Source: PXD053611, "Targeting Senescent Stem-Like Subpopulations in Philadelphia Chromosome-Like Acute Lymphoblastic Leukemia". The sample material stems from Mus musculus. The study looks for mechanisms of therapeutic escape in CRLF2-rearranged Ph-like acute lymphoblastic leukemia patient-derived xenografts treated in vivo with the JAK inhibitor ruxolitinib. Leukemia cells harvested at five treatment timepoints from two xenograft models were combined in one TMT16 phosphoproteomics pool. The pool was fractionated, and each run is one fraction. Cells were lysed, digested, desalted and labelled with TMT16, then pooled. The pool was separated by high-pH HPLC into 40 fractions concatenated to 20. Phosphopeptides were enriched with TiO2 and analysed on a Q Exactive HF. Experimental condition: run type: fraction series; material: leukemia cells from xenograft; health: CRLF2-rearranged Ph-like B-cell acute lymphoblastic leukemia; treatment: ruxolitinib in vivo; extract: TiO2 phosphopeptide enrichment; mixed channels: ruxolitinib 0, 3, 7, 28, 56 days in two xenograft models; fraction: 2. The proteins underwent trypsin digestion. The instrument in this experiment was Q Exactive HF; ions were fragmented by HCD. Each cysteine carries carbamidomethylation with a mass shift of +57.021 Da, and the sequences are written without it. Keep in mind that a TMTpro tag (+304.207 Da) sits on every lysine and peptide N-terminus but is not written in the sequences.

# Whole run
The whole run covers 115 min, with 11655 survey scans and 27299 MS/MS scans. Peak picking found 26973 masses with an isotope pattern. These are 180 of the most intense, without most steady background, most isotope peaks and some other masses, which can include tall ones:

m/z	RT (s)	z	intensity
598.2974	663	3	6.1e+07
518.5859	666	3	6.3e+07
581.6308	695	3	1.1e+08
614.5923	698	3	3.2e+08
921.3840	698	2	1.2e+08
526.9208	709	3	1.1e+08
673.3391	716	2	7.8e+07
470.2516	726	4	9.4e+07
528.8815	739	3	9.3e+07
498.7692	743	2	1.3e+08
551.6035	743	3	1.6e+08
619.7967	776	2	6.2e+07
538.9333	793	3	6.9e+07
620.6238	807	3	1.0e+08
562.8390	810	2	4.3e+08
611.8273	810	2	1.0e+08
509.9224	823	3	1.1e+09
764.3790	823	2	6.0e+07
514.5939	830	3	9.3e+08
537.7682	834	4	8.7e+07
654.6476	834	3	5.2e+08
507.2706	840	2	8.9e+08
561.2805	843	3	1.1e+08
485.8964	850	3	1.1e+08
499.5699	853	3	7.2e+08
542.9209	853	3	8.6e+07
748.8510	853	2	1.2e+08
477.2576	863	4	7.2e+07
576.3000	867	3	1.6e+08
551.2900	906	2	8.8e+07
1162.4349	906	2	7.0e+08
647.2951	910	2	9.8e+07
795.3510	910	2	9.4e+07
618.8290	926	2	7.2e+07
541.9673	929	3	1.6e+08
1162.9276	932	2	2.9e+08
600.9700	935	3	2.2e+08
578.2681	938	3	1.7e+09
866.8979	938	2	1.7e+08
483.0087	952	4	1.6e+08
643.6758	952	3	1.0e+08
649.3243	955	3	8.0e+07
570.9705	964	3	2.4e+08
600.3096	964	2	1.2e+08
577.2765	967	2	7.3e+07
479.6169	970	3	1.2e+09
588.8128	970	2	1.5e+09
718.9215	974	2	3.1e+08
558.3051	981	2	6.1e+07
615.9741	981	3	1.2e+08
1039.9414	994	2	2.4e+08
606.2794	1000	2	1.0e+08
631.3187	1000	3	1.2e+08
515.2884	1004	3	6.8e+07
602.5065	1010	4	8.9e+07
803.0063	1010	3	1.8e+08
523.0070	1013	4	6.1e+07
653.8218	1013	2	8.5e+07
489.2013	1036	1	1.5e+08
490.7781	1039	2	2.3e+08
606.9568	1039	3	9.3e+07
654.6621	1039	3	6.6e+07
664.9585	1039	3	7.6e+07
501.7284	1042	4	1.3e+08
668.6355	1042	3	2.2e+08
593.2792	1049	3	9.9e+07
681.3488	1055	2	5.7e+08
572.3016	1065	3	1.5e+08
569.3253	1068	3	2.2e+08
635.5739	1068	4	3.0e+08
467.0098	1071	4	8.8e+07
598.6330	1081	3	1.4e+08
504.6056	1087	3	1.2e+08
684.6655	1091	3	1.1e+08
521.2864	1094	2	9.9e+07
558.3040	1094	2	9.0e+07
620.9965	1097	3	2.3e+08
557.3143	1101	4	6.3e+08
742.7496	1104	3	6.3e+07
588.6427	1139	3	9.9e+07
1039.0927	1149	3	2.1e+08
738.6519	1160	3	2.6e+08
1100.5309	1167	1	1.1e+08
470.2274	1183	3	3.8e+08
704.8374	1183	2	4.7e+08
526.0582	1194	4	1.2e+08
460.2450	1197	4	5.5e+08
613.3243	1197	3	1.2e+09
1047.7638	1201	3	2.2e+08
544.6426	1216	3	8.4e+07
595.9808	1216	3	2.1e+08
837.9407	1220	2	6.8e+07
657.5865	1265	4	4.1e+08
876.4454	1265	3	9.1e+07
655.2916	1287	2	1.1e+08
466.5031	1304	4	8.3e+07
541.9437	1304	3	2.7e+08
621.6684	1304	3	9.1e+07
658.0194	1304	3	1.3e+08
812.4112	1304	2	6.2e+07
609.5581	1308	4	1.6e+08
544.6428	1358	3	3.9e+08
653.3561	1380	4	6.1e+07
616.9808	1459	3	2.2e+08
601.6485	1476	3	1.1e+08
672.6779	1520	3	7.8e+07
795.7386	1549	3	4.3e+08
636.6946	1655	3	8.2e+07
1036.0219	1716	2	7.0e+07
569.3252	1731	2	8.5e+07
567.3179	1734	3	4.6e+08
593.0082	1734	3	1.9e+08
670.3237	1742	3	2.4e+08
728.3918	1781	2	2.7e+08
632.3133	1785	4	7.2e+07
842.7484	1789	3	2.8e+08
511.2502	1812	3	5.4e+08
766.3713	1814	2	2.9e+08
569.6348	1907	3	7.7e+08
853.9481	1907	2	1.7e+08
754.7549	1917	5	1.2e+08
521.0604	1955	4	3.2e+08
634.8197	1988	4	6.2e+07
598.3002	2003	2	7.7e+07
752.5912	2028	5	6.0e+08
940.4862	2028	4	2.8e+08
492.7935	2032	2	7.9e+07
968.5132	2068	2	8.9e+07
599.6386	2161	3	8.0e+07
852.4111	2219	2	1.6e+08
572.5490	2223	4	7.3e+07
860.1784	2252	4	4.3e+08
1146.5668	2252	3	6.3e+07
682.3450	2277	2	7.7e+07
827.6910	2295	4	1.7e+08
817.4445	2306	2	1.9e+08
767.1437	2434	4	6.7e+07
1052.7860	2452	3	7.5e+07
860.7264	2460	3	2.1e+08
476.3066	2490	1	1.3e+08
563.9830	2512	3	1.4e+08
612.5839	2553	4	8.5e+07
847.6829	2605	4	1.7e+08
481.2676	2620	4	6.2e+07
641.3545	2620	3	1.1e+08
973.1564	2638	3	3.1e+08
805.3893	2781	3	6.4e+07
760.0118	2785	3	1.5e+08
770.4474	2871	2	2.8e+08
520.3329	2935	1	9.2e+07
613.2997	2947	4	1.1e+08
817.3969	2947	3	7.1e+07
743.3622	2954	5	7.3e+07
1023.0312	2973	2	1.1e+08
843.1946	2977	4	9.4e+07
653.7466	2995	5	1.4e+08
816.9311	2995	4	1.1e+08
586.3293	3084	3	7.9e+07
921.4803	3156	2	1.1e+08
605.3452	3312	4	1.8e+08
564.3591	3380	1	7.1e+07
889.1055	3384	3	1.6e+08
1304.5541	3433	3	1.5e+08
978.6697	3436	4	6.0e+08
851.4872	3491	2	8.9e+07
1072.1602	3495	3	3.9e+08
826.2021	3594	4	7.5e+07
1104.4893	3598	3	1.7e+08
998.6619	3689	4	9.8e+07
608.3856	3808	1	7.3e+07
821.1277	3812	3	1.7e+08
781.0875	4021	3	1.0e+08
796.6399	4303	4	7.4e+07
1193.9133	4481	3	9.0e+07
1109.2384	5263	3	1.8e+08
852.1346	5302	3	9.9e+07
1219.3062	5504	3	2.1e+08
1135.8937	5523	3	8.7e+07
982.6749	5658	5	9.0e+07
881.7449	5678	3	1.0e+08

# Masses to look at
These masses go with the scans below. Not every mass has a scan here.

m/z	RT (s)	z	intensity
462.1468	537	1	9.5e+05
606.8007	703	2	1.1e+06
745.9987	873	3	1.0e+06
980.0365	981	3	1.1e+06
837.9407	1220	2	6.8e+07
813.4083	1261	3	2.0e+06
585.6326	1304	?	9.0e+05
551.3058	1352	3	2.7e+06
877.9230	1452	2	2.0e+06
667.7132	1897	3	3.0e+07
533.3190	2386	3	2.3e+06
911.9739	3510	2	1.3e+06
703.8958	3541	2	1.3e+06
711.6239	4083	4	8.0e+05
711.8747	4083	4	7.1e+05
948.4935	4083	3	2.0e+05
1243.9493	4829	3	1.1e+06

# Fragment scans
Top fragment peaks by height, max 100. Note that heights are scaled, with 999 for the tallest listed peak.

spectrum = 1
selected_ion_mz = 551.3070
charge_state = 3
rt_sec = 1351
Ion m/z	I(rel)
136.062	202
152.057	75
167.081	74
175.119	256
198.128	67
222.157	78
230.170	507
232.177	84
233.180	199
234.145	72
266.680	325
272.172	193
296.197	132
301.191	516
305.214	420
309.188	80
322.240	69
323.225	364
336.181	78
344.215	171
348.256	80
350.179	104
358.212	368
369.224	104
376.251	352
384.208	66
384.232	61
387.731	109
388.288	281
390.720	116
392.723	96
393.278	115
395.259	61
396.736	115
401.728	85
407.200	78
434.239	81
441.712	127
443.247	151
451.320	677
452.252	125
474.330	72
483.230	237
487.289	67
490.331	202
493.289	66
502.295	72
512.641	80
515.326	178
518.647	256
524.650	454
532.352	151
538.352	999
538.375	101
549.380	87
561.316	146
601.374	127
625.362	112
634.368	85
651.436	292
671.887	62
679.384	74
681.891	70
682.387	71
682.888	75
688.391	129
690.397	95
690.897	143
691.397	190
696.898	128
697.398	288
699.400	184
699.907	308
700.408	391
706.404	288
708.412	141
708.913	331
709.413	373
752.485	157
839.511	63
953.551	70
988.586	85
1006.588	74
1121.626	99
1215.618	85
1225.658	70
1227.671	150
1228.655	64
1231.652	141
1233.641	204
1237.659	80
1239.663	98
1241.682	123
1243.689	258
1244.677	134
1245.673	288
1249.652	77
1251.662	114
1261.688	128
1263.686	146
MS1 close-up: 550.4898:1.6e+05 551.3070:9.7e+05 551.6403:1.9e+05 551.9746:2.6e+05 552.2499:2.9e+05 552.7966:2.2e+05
Peak assignments: 451.320 y(1) +K; 538.352 y(2) +S; 651.436 y(3) +L; 752.485 y(4) +T; 839.511 y(5) +S; 953.551 y(6) +N; 376.251 b(1) +A; 532.352 b(2) +R; 266.680 b(2)^2; 350.179 b(3)^2 +S[+79.9663]; 407.200 b(4)^2 +N; 515.326 b(2)-NH3; 601.374 b(3)-H3PO4; 301.191 b(3)-H3PO4^2; 358.212 b(4)-H3PO4^2; 401.728 b(5)-H3PO4^2; 441.712 b(5)-H2O^2; 452.252 b(6)-H3PO4^2; 348.256 a(1); 518.647 precursor-H3PO4^3; 305.214 whole tag
Proposed peptide: ARS[+79.9663]NSTLSK (99%)

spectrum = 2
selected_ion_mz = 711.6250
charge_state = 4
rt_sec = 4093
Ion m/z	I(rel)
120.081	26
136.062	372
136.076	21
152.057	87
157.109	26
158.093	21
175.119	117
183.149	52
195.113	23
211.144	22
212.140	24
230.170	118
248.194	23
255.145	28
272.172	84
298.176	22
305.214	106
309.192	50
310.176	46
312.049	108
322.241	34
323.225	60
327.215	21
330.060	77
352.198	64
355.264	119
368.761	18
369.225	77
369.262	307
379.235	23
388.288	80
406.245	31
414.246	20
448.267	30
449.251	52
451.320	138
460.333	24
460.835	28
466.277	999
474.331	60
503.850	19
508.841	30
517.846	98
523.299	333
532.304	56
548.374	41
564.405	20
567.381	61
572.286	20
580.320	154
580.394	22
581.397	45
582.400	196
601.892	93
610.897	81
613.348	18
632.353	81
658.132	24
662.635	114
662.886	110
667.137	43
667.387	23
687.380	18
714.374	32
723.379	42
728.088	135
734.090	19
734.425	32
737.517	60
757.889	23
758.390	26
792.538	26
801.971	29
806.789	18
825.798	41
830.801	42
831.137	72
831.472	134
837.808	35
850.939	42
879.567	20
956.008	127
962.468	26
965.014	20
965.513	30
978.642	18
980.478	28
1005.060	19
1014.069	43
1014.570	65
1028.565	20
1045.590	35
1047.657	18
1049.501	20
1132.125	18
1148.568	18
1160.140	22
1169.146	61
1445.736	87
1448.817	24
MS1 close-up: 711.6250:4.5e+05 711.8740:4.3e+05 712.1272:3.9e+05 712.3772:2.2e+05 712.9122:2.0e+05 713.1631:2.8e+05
Peak assignments: 175.119 y(1) +R; 272.172 y(2) +P; 369.225 y(3) +P; 466.277 y(4) +P; 572.286 y(10)^2; 737.517 b(1) +K; 369.262 b(1)^2; 474.331 b(3)^2 +PL; 517.846 b(4)^2 +S; 567.381 b(5)^2 +V; 1014.069 b(13)^2; 157.109 y(1)-H2O; 158.093 y(1)-NH3; 255.145 y(2)-NH3; 352.198 y(3)-NH3; 448.267 y(4)-H2O; 449.251 y(4)-NH3; 632.353 y(6)-H3PO4; 1045.590 y(10)-H3PO4; 523.299 y(10)-H3PO4^2; 723.379 y(14)-H3PO4^2; 508.841 b(4)-H2O^2; 601.892 b(6)-H3PO4^2; 801.971 b(10)-H3PO4^2; 1005.060 b(13)-H2O^2; 183.149 int. PL-CO; 195.113 int. PP; 211.144 int. PL; 298.176 int. PLS; 327.215 int. GLR; 414.246 int. GLRS; 305.214 whole tag; 1014.570 b(13)^2+i
Proposed peptide: KPLSVS[+79.9663]PSTDGLRSPS[+79.9663]PPPR (85%); alternatively KPLSVS[+79.9663]PSTDGLRS[+79.9663]PSPPPR (10%)
The fragments leave the site open.

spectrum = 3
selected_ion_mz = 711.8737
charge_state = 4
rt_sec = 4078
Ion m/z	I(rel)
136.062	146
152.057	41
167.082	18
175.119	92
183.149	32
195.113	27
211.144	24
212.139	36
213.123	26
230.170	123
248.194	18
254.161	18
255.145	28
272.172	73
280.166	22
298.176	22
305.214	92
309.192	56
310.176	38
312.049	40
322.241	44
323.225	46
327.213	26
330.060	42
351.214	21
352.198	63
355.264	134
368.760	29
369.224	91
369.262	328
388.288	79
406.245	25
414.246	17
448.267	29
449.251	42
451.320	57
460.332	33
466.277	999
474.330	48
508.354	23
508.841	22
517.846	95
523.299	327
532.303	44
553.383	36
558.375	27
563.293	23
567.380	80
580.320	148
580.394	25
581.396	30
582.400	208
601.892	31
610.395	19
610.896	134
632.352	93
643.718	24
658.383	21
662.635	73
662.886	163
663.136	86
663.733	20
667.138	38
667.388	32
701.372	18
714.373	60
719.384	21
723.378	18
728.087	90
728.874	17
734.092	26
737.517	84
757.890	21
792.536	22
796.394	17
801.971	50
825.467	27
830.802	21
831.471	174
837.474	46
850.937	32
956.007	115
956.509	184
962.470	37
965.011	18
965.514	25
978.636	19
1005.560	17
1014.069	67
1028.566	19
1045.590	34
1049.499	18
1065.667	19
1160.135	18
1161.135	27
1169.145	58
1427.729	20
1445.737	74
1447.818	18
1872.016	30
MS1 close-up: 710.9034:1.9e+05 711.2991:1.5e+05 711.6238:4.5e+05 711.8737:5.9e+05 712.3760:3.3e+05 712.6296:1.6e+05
Peak assignments: 175.119 y(1) +R; 272.172 y(2) +P; 369.224 y(3) +P; 466.277 y(4) +P; 737.517 b(1) +K; 369.262 b(1)^2; 474.330 b(3)^2 +PL; 517.846 b(4)^2 +S; 567.380 b(5)^2 +V; 1014.069 b(13)^2; 254.161 y(2)-H2O; 255.145 y(2)-NH3; 351.214 y(3)-H2O; 352.198 y(3)-NH3; 448.267 y(4)-H2O; 449.251 y(4)-NH3; 632.352 y(6)-H3PO4; 719.384 y(7)-H3PO4; 1045.590 y(10)-H3PO4; 523.299 y(10)-H3PO4^2; 1445.737 y(14)-H3PO4; 723.378 y(14)-H3PO4^2; 508.841 b(4)-H2O^2; 558.375 b(5)-H2O^2; 601.892 b(6)-H3PO4^2; 801.971 b(10)-H3PO4^2; 183.149 int. PL-CO; 195.113 int. PP; 211.144 int. PL; 280.166 int. PLS-H2O; 298.176 int. PLS; 327.213 int. GLR; 414.246 int. GLRS; 305.214 whole tag
Proposed peptide: KPLSVS[+79.9663]PSTDGLRSPS[+79.9663]PPPR isolated at M+1 (80%); alternatively KPLSVS[+79.9663]PSTDGLRS[+79.9663]PSPPPR isolated at M+1 (10%); alternatively KPLS[+79.9663]VSPSTDGLRSPS[+79.9663]PPPR isolated at M+1 (5%)
The fragments leave the site open.

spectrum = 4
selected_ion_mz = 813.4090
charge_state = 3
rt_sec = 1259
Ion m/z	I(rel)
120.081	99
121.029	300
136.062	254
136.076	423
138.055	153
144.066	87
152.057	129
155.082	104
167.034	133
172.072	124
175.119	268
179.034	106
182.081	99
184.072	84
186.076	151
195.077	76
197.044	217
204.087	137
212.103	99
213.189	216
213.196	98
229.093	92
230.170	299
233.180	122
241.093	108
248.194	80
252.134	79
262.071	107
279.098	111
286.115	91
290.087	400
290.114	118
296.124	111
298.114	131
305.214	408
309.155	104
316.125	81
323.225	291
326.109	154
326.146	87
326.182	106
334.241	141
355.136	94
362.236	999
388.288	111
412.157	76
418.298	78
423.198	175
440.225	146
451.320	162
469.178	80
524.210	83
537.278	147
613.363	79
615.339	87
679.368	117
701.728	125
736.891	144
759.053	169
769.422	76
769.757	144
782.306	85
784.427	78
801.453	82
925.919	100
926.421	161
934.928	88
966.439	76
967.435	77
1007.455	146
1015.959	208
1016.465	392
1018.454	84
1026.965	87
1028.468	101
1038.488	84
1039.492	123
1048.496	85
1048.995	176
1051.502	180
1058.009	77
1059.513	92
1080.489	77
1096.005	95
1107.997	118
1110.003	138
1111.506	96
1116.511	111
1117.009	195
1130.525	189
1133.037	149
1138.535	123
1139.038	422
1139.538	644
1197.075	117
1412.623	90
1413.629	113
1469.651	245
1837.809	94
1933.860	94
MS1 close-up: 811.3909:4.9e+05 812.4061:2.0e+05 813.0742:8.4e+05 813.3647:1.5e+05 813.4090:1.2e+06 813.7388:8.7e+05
Peak assignments: none
Proposed peptide: none found

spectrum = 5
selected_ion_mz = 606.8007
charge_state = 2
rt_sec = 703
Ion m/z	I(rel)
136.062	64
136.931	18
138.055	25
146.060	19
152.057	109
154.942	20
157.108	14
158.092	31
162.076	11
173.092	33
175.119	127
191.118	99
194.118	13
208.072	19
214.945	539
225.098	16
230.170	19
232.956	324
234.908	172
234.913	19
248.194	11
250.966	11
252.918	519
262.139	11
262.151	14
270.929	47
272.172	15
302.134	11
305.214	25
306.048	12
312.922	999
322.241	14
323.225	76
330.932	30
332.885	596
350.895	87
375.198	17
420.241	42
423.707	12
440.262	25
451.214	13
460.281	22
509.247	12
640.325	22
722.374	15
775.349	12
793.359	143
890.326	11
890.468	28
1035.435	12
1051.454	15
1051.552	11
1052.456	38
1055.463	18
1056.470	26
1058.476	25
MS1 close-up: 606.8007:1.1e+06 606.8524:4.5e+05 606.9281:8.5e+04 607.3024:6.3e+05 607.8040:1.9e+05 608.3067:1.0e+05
Peak assignments: 175.119 y(1) +R; 262.151 y(2) +S; 793.359 y(7); 420.241 b(1) +D; 640.325 b(3) +YG; 157.108 y(1)-H2O; 158.092 y(1)-NH3; 775.349 y(7)-H2O; 423.707 b(5)-H2O^2; 305.214 whole tag
Proposed peptide: DYGHSSSR (90%)

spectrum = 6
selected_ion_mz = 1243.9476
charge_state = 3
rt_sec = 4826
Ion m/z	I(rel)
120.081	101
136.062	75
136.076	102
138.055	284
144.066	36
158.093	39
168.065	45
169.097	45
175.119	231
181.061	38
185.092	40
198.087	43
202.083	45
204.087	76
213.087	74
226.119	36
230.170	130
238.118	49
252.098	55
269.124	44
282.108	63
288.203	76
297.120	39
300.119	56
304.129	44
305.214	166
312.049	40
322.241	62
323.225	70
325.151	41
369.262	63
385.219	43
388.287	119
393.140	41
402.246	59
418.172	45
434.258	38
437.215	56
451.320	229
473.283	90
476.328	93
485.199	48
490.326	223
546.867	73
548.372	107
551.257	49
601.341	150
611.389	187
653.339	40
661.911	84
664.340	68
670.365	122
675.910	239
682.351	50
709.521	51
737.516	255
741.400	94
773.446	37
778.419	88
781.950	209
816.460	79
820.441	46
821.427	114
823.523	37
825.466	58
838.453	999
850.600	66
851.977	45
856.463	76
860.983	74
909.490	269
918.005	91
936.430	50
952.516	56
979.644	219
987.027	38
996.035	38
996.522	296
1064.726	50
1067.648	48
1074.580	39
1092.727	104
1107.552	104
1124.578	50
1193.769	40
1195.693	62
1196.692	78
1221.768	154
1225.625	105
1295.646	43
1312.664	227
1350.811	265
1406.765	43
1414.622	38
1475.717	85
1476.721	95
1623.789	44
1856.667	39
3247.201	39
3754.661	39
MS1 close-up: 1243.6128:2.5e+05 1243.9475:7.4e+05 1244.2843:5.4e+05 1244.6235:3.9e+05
Peak assignments: 175.119 y(1) +R; 288.203 y(2) +L; 402.246 y(3) +N; 473.283 y(4) +A; 601.341 y(5) +Q; 936.430 y(8) +PAS[+79.9663]; 737.516 b(1) +K; 369.262 b(1)^2; 850.600 b(2) +L; 979.644 b(3) +E; 490.326 b(3)^2; 1092.727 b(4) +L; 546.867 b(4)^2; 1221.768 b(5) +E; 611.389 b(5)^2; 1350.811 b(6) +E; 675.910 b(6)^2; 781.950 b(8)^2 +PD; 825.466 b(9)^2 +S; 860.983 b(10)^2 +A; 918.005 b(11)^2 +N; 158.093 y(1)-NH3; 385.219 y(3)-NH3; 670.365 y(6)-H3PO4; 741.400 y(7)-H3PO4; 838.453 y(8)-H3PO4; 909.490 y(9)-H3PO4; 996.522 y(10)-H3PO4; 1124.578 y(11)-H3PO4; 1225.625 y(12)-H3PO4; 1312.664 y(13)-H3PO4; 1475.717 y(14)-H3PO4; 816.460 b(9)-H2O^2; 851.977 b(10)-H2O^2; 952.516 b(12)-H2O^2; 996.035 b(13)-H2O^2; 709.521 a(1); 1064.726 a(4); 1193.769 a(5); 169.097 int. AP; 185.092 int. PD-CO; 202.083 int. NS; 213.087 int. PD; 282.108 int. PDS-H2O; 300.119 int. PDS; 485.199 int. SSFY; 120.081 immonium F; 136.076 immonium Y; 305.214 whole tag; 1476.721 y(14)-H3PO4+i
Proposed peptide: KLELEEPDSANSSFYSTQSAPAS[+79.9663]QANLR isolated at M+1 (99%)

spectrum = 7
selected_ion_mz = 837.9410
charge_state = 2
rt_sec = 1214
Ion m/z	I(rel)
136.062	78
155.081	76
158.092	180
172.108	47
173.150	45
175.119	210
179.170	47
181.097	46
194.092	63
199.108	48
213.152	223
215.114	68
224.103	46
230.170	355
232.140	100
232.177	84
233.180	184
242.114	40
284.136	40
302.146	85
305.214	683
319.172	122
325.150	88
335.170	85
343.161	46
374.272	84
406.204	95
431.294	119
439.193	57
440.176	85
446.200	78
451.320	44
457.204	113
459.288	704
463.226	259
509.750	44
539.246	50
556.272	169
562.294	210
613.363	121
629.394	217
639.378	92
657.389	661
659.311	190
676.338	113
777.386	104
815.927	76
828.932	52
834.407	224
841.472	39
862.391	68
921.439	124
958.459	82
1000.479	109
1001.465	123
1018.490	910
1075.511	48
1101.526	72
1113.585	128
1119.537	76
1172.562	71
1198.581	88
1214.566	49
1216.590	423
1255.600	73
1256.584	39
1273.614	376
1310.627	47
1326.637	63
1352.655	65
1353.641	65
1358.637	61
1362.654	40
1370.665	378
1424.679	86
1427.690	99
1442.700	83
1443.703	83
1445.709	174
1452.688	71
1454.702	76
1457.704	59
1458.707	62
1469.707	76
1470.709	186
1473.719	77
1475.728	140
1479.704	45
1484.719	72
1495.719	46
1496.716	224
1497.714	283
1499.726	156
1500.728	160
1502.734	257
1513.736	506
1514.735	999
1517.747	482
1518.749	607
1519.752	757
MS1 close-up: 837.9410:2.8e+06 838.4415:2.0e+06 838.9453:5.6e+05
Peak assignments: 175.119 y(1) +R; 232.140 y(2) +G; 319.172 y(3) +S; 406.204 y(4) +S; 463.226 y(5) +G; 562.294 y(6) +V; 676.338 y(7) +N; 777.386 y(8) +T; 834.407 y(9) +G; 921.439 y(10) +S; 1018.490 y(11) +P; 509.750 y(11)^2; 1119.537 y(12) +T; 1216.590 y(13) +P; 1273.614 y(14) +G; 459.288 b(2) +PG; 657.389 b(4) +PT; 841.472 b(6) +PS; 1113.585 b(9) +GTN; 158.092 y(1)-NH3; 215.114 y(2)-NH3; 302.146 y(3)-NH3; 446.200 y(5)-NH3; 659.311 y(7)-NH3; 1000.479 y(11)-H2O; 1001.465 y(11)-NH3; 1101.526 y(12)-H2O; 1198.581 y(13)-H2O; 1255.600 y(14)-H2O; 1256.584 y(14)-NH3; 639.378 b(4)-H2O; 374.272 a(1); 431.294 a(2); 629.394 a(4); 828.932 precursor-H2O^2; 224.103 int. PSG-H2O; 242.114 int. PSG; 343.161 int. TPSG; 457.204 int. PSGTN; 556.272 int. PSGTNV; 305.214 whole tag
Proposed peptide: PGPTPSGTNVGSSGR (99%)

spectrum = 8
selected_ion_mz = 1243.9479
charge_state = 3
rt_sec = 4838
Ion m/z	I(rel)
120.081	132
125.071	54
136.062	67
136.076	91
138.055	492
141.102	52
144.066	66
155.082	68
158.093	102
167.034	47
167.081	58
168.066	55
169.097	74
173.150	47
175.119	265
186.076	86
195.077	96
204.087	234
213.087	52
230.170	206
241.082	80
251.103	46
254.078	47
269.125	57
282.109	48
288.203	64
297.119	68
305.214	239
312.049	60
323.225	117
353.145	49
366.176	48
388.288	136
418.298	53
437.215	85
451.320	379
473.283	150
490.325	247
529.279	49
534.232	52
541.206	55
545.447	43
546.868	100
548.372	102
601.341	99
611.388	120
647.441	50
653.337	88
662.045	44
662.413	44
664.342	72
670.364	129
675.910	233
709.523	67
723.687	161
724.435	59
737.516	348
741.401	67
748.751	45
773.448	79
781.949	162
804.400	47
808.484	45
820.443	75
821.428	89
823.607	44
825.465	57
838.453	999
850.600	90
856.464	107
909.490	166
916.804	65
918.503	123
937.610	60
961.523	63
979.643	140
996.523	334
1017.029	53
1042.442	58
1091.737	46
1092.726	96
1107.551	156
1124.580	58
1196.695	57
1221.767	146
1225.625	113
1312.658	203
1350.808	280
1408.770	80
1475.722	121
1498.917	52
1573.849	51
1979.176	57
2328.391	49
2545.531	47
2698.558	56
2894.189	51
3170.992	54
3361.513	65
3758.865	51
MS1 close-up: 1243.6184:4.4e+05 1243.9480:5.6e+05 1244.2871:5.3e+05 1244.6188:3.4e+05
Peak assignments: 175.119 y(1) +R; 288.203 y(2) +L; 473.283 y(4) +AN; 601.341 y(5) +Q; 737.516 b(1) +K; 850.600 b(2) +L; 979.643 b(3) +E; 490.325 b(3)^2; 1092.726 b(4) +L; 546.868 b(4)^2; 1221.767 b(5) +E; 611.388 b(5)^2; 1350.808 b(6) +E; 675.910 b(6)^2; 724.435 b(7)^2 +P; 781.949 b(8)^2 +D; 825.465 b(9)^2 +S; 961.523 b(12)^2 +ANS; 158.093 y(1)-NH3; 670.364 y(6)-H3PO4; 741.401 y(7)-H3PO4; 838.453 y(8)-H3PO4; 909.490 y(9)-H3PO4; 996.523 y(10)-H3PO4; 1124.580 y(11)-H3PO4; 1225.625 y(12)-H3PO4; 1312.658 y(13)-H3PO4; 1475.722 y(14)-H3PO4; 709.523 a(1); 141.102 int. AP-CO; 169.097 int. AP; 213.087 int. PD; 251.103 int. YS; 120.081 immonium F; 136.076 immonium Y; 305.214 whole tag
Proposed peptide: KLELEEPDSANSSFYSTQSAPAS[+79.9663]QANLR isolated at M+1 (99%)

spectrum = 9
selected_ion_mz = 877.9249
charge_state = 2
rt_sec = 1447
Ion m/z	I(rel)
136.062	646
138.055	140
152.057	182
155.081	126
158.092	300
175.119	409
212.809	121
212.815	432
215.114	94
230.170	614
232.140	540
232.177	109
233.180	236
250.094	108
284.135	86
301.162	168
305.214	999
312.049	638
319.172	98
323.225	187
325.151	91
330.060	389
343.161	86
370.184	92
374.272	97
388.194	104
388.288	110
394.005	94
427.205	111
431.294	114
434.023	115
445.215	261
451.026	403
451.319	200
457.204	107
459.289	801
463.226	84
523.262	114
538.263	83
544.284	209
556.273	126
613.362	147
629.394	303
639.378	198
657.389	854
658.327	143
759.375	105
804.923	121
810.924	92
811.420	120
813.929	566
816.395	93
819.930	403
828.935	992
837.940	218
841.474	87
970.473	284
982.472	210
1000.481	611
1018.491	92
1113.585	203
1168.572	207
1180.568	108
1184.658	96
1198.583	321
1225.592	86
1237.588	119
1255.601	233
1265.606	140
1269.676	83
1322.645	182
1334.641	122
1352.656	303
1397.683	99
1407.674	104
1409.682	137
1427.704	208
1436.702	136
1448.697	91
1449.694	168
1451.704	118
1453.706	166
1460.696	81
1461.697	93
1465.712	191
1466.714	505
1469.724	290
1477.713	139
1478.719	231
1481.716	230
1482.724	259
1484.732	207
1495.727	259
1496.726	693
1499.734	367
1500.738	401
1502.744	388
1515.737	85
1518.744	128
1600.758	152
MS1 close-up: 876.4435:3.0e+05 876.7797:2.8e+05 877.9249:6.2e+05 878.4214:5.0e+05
Against scan 7, the neutral mass is about 79.97 Da heavier. Recurring here: scan 7's b(2), b(4), b(6), b(9), y(1) and y(2).
Peak assignments: 175.119 y(1) +R; 232.140 y(2) +G; 459.289 b(2) +PG; 657.389 b(4) +PT; 841.474 b(6) +PS; 1113.585 b(9) +GTN; 1269.676 b(11) +VG; 158.092 y(1)-NH3; 215.114 y(2)-NH3; 301.162 y(3)-H3PO4; 388.194 y(4)-H3PO4; 445.215 y(5)-H3PO4; 544.284 y(6)-H3PO4; 658.327 y(7)-H3PO4; 759.375 y(8)-H3PO4; 816.395 y(9)-H3PO4; 1000.481 y(11)-H3PO4; 1198.583 y(13)-H3PO4; 1255.601 y(14)-H3PO4; 639.378 b(4)-H2O; 374.272 a(1); 431.294 a(2); 629.394 a(4); 828.935 precursor-H3PO4^2; 343.161 int. TPSG; 457.204 int. PSGTN; 556.273 int. PSGTNV; 305.214 whole tag
Proposed peptide: PGPTPSGTNVGSS[+79.9663]GR (65%); alternatively PGPTPSGTNVGS[+79.9663]SGR (30%)
The fragments leave the site open.

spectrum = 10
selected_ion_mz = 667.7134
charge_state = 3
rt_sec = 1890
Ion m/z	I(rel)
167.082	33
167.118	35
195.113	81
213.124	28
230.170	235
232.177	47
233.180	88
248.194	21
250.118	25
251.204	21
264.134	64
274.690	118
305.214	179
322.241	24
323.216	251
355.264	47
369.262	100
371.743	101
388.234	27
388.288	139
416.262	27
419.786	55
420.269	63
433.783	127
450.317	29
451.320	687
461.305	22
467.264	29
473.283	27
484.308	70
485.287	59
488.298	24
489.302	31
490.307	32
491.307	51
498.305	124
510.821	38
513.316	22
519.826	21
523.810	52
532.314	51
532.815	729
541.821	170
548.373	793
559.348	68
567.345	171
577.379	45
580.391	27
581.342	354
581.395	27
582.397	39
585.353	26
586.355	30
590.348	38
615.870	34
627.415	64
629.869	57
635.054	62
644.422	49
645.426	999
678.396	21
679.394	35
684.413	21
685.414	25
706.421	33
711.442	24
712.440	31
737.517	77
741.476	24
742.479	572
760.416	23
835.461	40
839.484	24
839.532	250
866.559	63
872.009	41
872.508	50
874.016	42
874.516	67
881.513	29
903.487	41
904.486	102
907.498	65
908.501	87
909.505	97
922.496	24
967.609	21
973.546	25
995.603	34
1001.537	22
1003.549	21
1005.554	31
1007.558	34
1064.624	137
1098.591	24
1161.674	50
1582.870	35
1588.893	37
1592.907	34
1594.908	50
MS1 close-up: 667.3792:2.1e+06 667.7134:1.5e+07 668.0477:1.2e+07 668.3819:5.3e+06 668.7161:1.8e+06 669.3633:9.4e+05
Peak assignments: 451.320 y(1) +K; 548.373 y(2) +P; 274.690 y(2)^2; 645.426 y(3) +P; 323.216 y(3)^2; 742.479 y(4) +P; 371.743 y(4)^2; 839.532 y(5) +P; 420.269 y(5)^2; 737.517 b(1) +K; 369.262 b(1)^2; 866.559 b(2) +E; 433.783 b(2)^2; 995.603 b(3) +E; 498.305 b(3)^2; 627.415 y(3)-H2O; 489.302 b(3)-H2O^2; 1064.624 b(4)-H3PO4; 532.815 b(4)-H3PO4^2; 1161.674 b(5)-H3PO4; 581.342 b(5)-H3PO4^2; 629.869 b(6)-H3PO4^2; 678.396 b(7)-H3PO4^2; 967.609 a(3); 635.054 precursor-H3PO4^3; 167.118 int. PP-CO; 195.113 int. PP; 305.214 whole tag
Proposed peptide: KEES[+79.9663]PPPPK (99%)

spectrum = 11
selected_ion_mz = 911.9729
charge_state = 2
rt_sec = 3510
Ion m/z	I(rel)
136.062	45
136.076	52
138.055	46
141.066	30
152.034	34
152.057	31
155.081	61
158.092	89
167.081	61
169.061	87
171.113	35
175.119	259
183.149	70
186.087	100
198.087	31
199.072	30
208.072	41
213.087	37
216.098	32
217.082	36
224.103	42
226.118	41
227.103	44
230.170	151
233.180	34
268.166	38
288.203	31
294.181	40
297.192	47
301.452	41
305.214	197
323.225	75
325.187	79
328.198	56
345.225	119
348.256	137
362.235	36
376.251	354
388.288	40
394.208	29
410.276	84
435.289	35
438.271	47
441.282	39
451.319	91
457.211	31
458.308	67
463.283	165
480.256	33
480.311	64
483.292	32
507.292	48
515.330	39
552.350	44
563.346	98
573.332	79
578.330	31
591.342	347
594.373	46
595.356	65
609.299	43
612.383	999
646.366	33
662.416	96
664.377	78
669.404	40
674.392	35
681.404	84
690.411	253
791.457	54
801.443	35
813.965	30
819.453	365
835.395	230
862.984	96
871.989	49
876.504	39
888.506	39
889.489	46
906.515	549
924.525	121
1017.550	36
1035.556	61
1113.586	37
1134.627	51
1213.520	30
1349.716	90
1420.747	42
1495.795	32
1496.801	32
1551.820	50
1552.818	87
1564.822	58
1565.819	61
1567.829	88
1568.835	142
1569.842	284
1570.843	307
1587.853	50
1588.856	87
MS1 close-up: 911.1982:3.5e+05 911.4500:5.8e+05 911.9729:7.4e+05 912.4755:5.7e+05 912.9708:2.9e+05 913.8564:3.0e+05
Peak assignments: 175.119 y(1) +R; 288.203 y(2) +L; 345.225 y(3) +G; 458.308 y(4) +L; 515.330 y(5) +G; 612.383 y(6) +P; 376.251 b(1) +A; 463.283 b(2) +S; 591.342 b(3) +Q; 690.411 b(4) +V; 819.453 b(5) +E; 158.092 y(1)-NH3; 328.198 y(3)-NH3; 441.282 y(4)-NH3; 595.356 y(6)-NH3; 681.404 y(7)-H3PO4; 906.515 y(9)-H3PO4; 1035.556 y(10)-H3PO4; 1134.627 y(11)-H3PO4; 1349.716 y(13)-H3PO4; 573.332 b(3)-H2O; 801.443 b(5)-H2O; 1113.586 b(8)-H3PO4; 348.256 a(1); 435.289 a(2); 563.346 a(3); 662.416 a(4); 791.457 a(5); 862.984 precursor-H3PO4^2; 155.081 int. PG; 171.113 int. GL; 198.087 int. SQ-H2O; 216.098 int. SQ; 226.118 int. PQ; 227.103 int. EP; 268.166 int. PGL; 325.187 int. PGLG; 438.271 int. PGLGL; 305.214 whole tag
Proposed peptide: ASQVEPQS[+79.9663]PGLGLR (99%)

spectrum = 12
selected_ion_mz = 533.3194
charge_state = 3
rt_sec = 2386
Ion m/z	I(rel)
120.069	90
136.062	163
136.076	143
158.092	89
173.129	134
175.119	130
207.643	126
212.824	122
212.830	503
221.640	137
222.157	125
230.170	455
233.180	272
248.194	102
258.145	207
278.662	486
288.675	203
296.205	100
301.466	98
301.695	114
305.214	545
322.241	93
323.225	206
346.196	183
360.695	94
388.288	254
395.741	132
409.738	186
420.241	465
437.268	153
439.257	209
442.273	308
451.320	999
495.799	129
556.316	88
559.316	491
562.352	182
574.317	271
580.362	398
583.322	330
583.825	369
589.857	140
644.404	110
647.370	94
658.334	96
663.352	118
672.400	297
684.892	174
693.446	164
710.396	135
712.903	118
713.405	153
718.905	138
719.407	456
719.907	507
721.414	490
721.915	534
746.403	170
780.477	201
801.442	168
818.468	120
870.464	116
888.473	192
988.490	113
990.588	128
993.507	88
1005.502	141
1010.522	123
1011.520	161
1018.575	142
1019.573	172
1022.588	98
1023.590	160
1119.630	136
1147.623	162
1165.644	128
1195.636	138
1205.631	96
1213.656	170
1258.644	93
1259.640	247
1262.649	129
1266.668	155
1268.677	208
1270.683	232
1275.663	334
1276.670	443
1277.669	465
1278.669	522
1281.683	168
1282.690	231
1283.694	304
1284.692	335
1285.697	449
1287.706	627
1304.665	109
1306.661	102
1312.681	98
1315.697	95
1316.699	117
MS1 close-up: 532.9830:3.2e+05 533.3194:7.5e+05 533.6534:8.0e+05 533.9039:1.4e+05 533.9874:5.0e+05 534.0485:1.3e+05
Peak assignments: 451.320 y(1) +K; 580.362 y(2) +E; 693.446 y(3) +L; 780.477 y(4) +S; 589.857 y(7)^2 +RIE; 420.241 b(1) +D; 288.675 b(2)^2 +R; 818.468 b(4) +IE; 409.738 b(4)^2; 1018.575 b(6) +SL; 1147.623 b(7) +E; 574.317 b(7)^2; 562.352 y(2)-H2O; 559.316 b(2)-NH3; 672.400 b(3)-NH3; 801.442 b(4)-NH3; 888.473 b(5)-NH3; 990.588 a(6); 1119.630 a(7); 305.214 whole tag; 1019.573 b(6)+i
Proposed peptide: DRIESLEK (99%)

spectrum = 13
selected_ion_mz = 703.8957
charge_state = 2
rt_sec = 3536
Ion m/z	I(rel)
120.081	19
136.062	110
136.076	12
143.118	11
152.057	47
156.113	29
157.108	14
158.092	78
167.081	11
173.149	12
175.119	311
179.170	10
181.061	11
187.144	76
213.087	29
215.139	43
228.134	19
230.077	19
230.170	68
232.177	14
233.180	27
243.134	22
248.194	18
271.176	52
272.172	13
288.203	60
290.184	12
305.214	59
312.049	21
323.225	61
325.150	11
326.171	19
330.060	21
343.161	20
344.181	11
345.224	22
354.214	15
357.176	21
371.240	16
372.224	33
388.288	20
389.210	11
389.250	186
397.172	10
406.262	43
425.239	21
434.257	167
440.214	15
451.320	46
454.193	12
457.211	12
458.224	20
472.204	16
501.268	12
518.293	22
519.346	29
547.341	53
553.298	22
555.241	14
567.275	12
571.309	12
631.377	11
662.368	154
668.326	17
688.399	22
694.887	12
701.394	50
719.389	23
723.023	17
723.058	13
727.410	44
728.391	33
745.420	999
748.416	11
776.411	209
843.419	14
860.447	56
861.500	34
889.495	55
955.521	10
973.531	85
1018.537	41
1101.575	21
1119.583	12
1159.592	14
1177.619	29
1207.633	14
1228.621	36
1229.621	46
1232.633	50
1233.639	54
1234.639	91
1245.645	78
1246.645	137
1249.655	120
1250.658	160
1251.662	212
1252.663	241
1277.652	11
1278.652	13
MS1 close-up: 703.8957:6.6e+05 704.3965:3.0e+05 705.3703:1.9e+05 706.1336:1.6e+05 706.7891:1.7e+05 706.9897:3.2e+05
Peak assignments: 175.119 y(1) +R; 288.203 y(2) +L; 389.250 y(3) +T; 518.293 y(4) +E; 631.377 y(5) +L; 688.399 y(6) +G; 745.420 y(7) +G; 860.447 y(8) +D; 973.531 y(9) +I; 434.257 b(1) +E; 547.341 b(2) +I; 662.368 b(3) +D; 719.389 b(4) +G; 776.411 b(5) +G; 889.495 b(6) +L; 1018.537 b(7) +E; 1119.583 b(8) +T; 157.108 y(1)-H2O; 158.092 y(1)-NH3; 271.176 y(2)-NH3; 371.240 y(3)-H2O; 372.224 y(3)-NH3; 501.268 y(4)-NH3; 727.410 y(7)-H2O; 728.391 y(7)-NH3; 843.419 y(8)-NH3; 955.521 y(9)-H2O; 1101.575 b(8)-H2O; 406.262 a(1); 519.346 a(2); 748.416 a(5); 861.500 a(6); 694.887 precursor-H2O^2; 187.144 int. TL-CO; 215.139 int. TL; 228.134 int. GGL; 230.077 int. DGG; 243.134 int. LE; 326.171 int. LET-H2O; 343.161 int. IDGG; 344.181 int. LET; 357.176 int. GGLE; 305.214 whole tag
Proposed peptide: EIDGGLETLR (99%)

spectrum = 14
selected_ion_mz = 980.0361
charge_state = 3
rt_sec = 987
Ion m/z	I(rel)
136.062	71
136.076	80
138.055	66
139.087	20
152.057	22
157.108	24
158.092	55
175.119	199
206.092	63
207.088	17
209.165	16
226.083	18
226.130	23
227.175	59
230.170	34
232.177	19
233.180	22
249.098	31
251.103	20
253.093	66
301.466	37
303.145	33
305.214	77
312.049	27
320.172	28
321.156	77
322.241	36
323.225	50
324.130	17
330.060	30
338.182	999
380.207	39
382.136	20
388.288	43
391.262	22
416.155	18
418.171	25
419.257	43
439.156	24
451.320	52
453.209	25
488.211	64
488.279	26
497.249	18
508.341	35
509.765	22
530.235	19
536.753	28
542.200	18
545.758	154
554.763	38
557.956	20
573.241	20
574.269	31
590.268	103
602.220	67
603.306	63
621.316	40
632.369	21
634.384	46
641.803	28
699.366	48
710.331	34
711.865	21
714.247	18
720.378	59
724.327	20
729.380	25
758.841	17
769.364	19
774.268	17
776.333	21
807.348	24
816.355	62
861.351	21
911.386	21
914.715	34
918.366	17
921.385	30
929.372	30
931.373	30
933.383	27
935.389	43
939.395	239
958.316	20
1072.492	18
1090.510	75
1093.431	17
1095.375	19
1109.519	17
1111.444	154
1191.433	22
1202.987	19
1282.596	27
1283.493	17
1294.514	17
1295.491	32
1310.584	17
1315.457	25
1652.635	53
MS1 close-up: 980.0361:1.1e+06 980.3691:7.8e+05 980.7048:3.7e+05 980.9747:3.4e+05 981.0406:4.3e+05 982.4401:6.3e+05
Peak assignments: 175.119 y(1) +R; 338.182 y(2) +Y; 453.209 y(3) +D; 590.268 y(4) +H; 776.333 y(6) +GE; 939.395 y(7) +Y; 1111.444 y(9) +GD; 419.257 b(1) +N; 621.316 b(3) +SD; 157.108 y(1)-H2O; 158.092 y(1)-NH3; 320.172 y(2)-H2O; 321.156 y(2)-NH3; 573.241 y(4)-NH3; 921.385 y(7)-H2O; 1093.431 y(9)-H2O; 1295.491 y(11)-H3PO4; 1652.635 y(14)-H3PO4; 488.279 b(2)-H2O; 603.306 b(3)-H2O; 380.207 b(4)-H2O^2; 1090.510 b(7)-H3PO4; 545.758 b(7)-H3PO4^2; 574.269 b(8)-H3PO4^2; 1310.584 b(9)-H3PO4; 724.327 b(10)-H3PO4^2; 391.262 a(1); 253.093 int. HD; 324.130 int. GEH; 382.136 int. EHD; 416.155 int. HDY; 439.156 int. GEHD; 136.076 immonium Y; 305.214 whole tag
Proposed peptide: NSDRS[+79.9663]EDGYHS[+79.9663]DGDYGEHDYR (60%); alternatively NS[+79.9663]DRSEDGYHS[+79.9663]DGDYGEHDYR (35%)
The fragments leave the site open.

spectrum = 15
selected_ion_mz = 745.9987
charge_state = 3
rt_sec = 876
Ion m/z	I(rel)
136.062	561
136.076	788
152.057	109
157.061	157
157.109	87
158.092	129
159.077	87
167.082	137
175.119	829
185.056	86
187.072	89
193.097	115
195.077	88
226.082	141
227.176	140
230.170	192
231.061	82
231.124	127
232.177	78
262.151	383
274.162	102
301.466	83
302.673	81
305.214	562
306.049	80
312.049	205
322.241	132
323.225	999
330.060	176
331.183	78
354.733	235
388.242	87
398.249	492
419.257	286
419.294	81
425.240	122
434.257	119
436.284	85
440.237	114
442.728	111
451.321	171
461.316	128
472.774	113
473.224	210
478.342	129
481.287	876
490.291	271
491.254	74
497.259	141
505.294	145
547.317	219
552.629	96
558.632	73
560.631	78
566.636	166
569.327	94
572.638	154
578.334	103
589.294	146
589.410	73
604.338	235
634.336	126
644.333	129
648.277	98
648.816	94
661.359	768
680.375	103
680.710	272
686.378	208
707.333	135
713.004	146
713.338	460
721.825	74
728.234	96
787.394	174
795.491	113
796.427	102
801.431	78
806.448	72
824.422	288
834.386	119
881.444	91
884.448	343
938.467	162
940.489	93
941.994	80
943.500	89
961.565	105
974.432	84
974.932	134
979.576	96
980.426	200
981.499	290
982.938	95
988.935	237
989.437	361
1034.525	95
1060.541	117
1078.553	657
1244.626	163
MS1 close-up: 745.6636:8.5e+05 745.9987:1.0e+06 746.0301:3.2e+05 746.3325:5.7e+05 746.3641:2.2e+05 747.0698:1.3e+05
Peak assignments: 175.119 y(1) +R; 388.242 y(3) +GR; 419.257 b(1) +N; 547.317 b(2) +Q; 604.338 b(3) +G; 661.359 b(4) +G; 824.422 b(5) +Y; 881.444 b(6) +G; 938.467 b(7) +G; 157.109 y(1)-H2O; 158.092 y(1)-NH3; 644.333 b(4)-NH3; 796.427 a(5); 713.004 precursor-H3PO4^3; 136.076 immonium Y; 305.214 whole tag; 713.338 precursor-H3PO4^3+i
Proposed peptide: NQGGYGGSSSSSSYGS[+79.9663]GRR isolated at M+1 (35%); alternatively NQGGYGGSSSSSS[+79.9663]YGSGRR isolated at M+1 (15%); alternatively NQGGYGGSSSSS[+79.9663]SYGSGRR isolated at M+1 (10%); alternatively NQGGYGGSSSS[+79.9663]SSYGSGRR isolated at M+1 (10%); alternatively something unlisted (30%)
The fragments leave the site open.

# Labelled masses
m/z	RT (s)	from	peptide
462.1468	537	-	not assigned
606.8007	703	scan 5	DYGHSSSR
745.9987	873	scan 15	NQGGYGGSSSSSSYGS[+79.9663]GRR isolated at M+1 (only a guess)
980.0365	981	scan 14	NSDRS[+79.9663]EDGYHS[+79.9663]DGDYGEHDYR (site uncertain)
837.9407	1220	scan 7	PGPTPSGTNVGSSGR
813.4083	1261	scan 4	not assigned
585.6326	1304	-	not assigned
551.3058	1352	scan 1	ARS[+79.9663]NSTLSK
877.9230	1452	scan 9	PGPTPSGTNVGSS[+79.9663]GR (site uncertain)
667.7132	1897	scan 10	KEES[+79.9663]PPPPK
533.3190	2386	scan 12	DRIESLEK
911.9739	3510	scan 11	ASQVEPQS[+79.9663]PGLGLR
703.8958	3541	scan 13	EIDGGLETLR
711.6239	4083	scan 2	KPLSVS[+79.9663]PSTDGLRSPS[+79.9663]PPPR (site uncertain)
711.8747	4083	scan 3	KPLSVS[+79.9663]PSTDGLRSPS[+79.9663]PPPR isolated at M+1 (site uncertain)
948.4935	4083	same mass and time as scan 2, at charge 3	KPLSVS[+79.9663]PSTDGLRSPS[+79.9663]PPPR (site uncertain)
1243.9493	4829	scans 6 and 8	KLELEEPDSANSSFYSTQSAPAS[+79.9663]QANLR isolated at M+1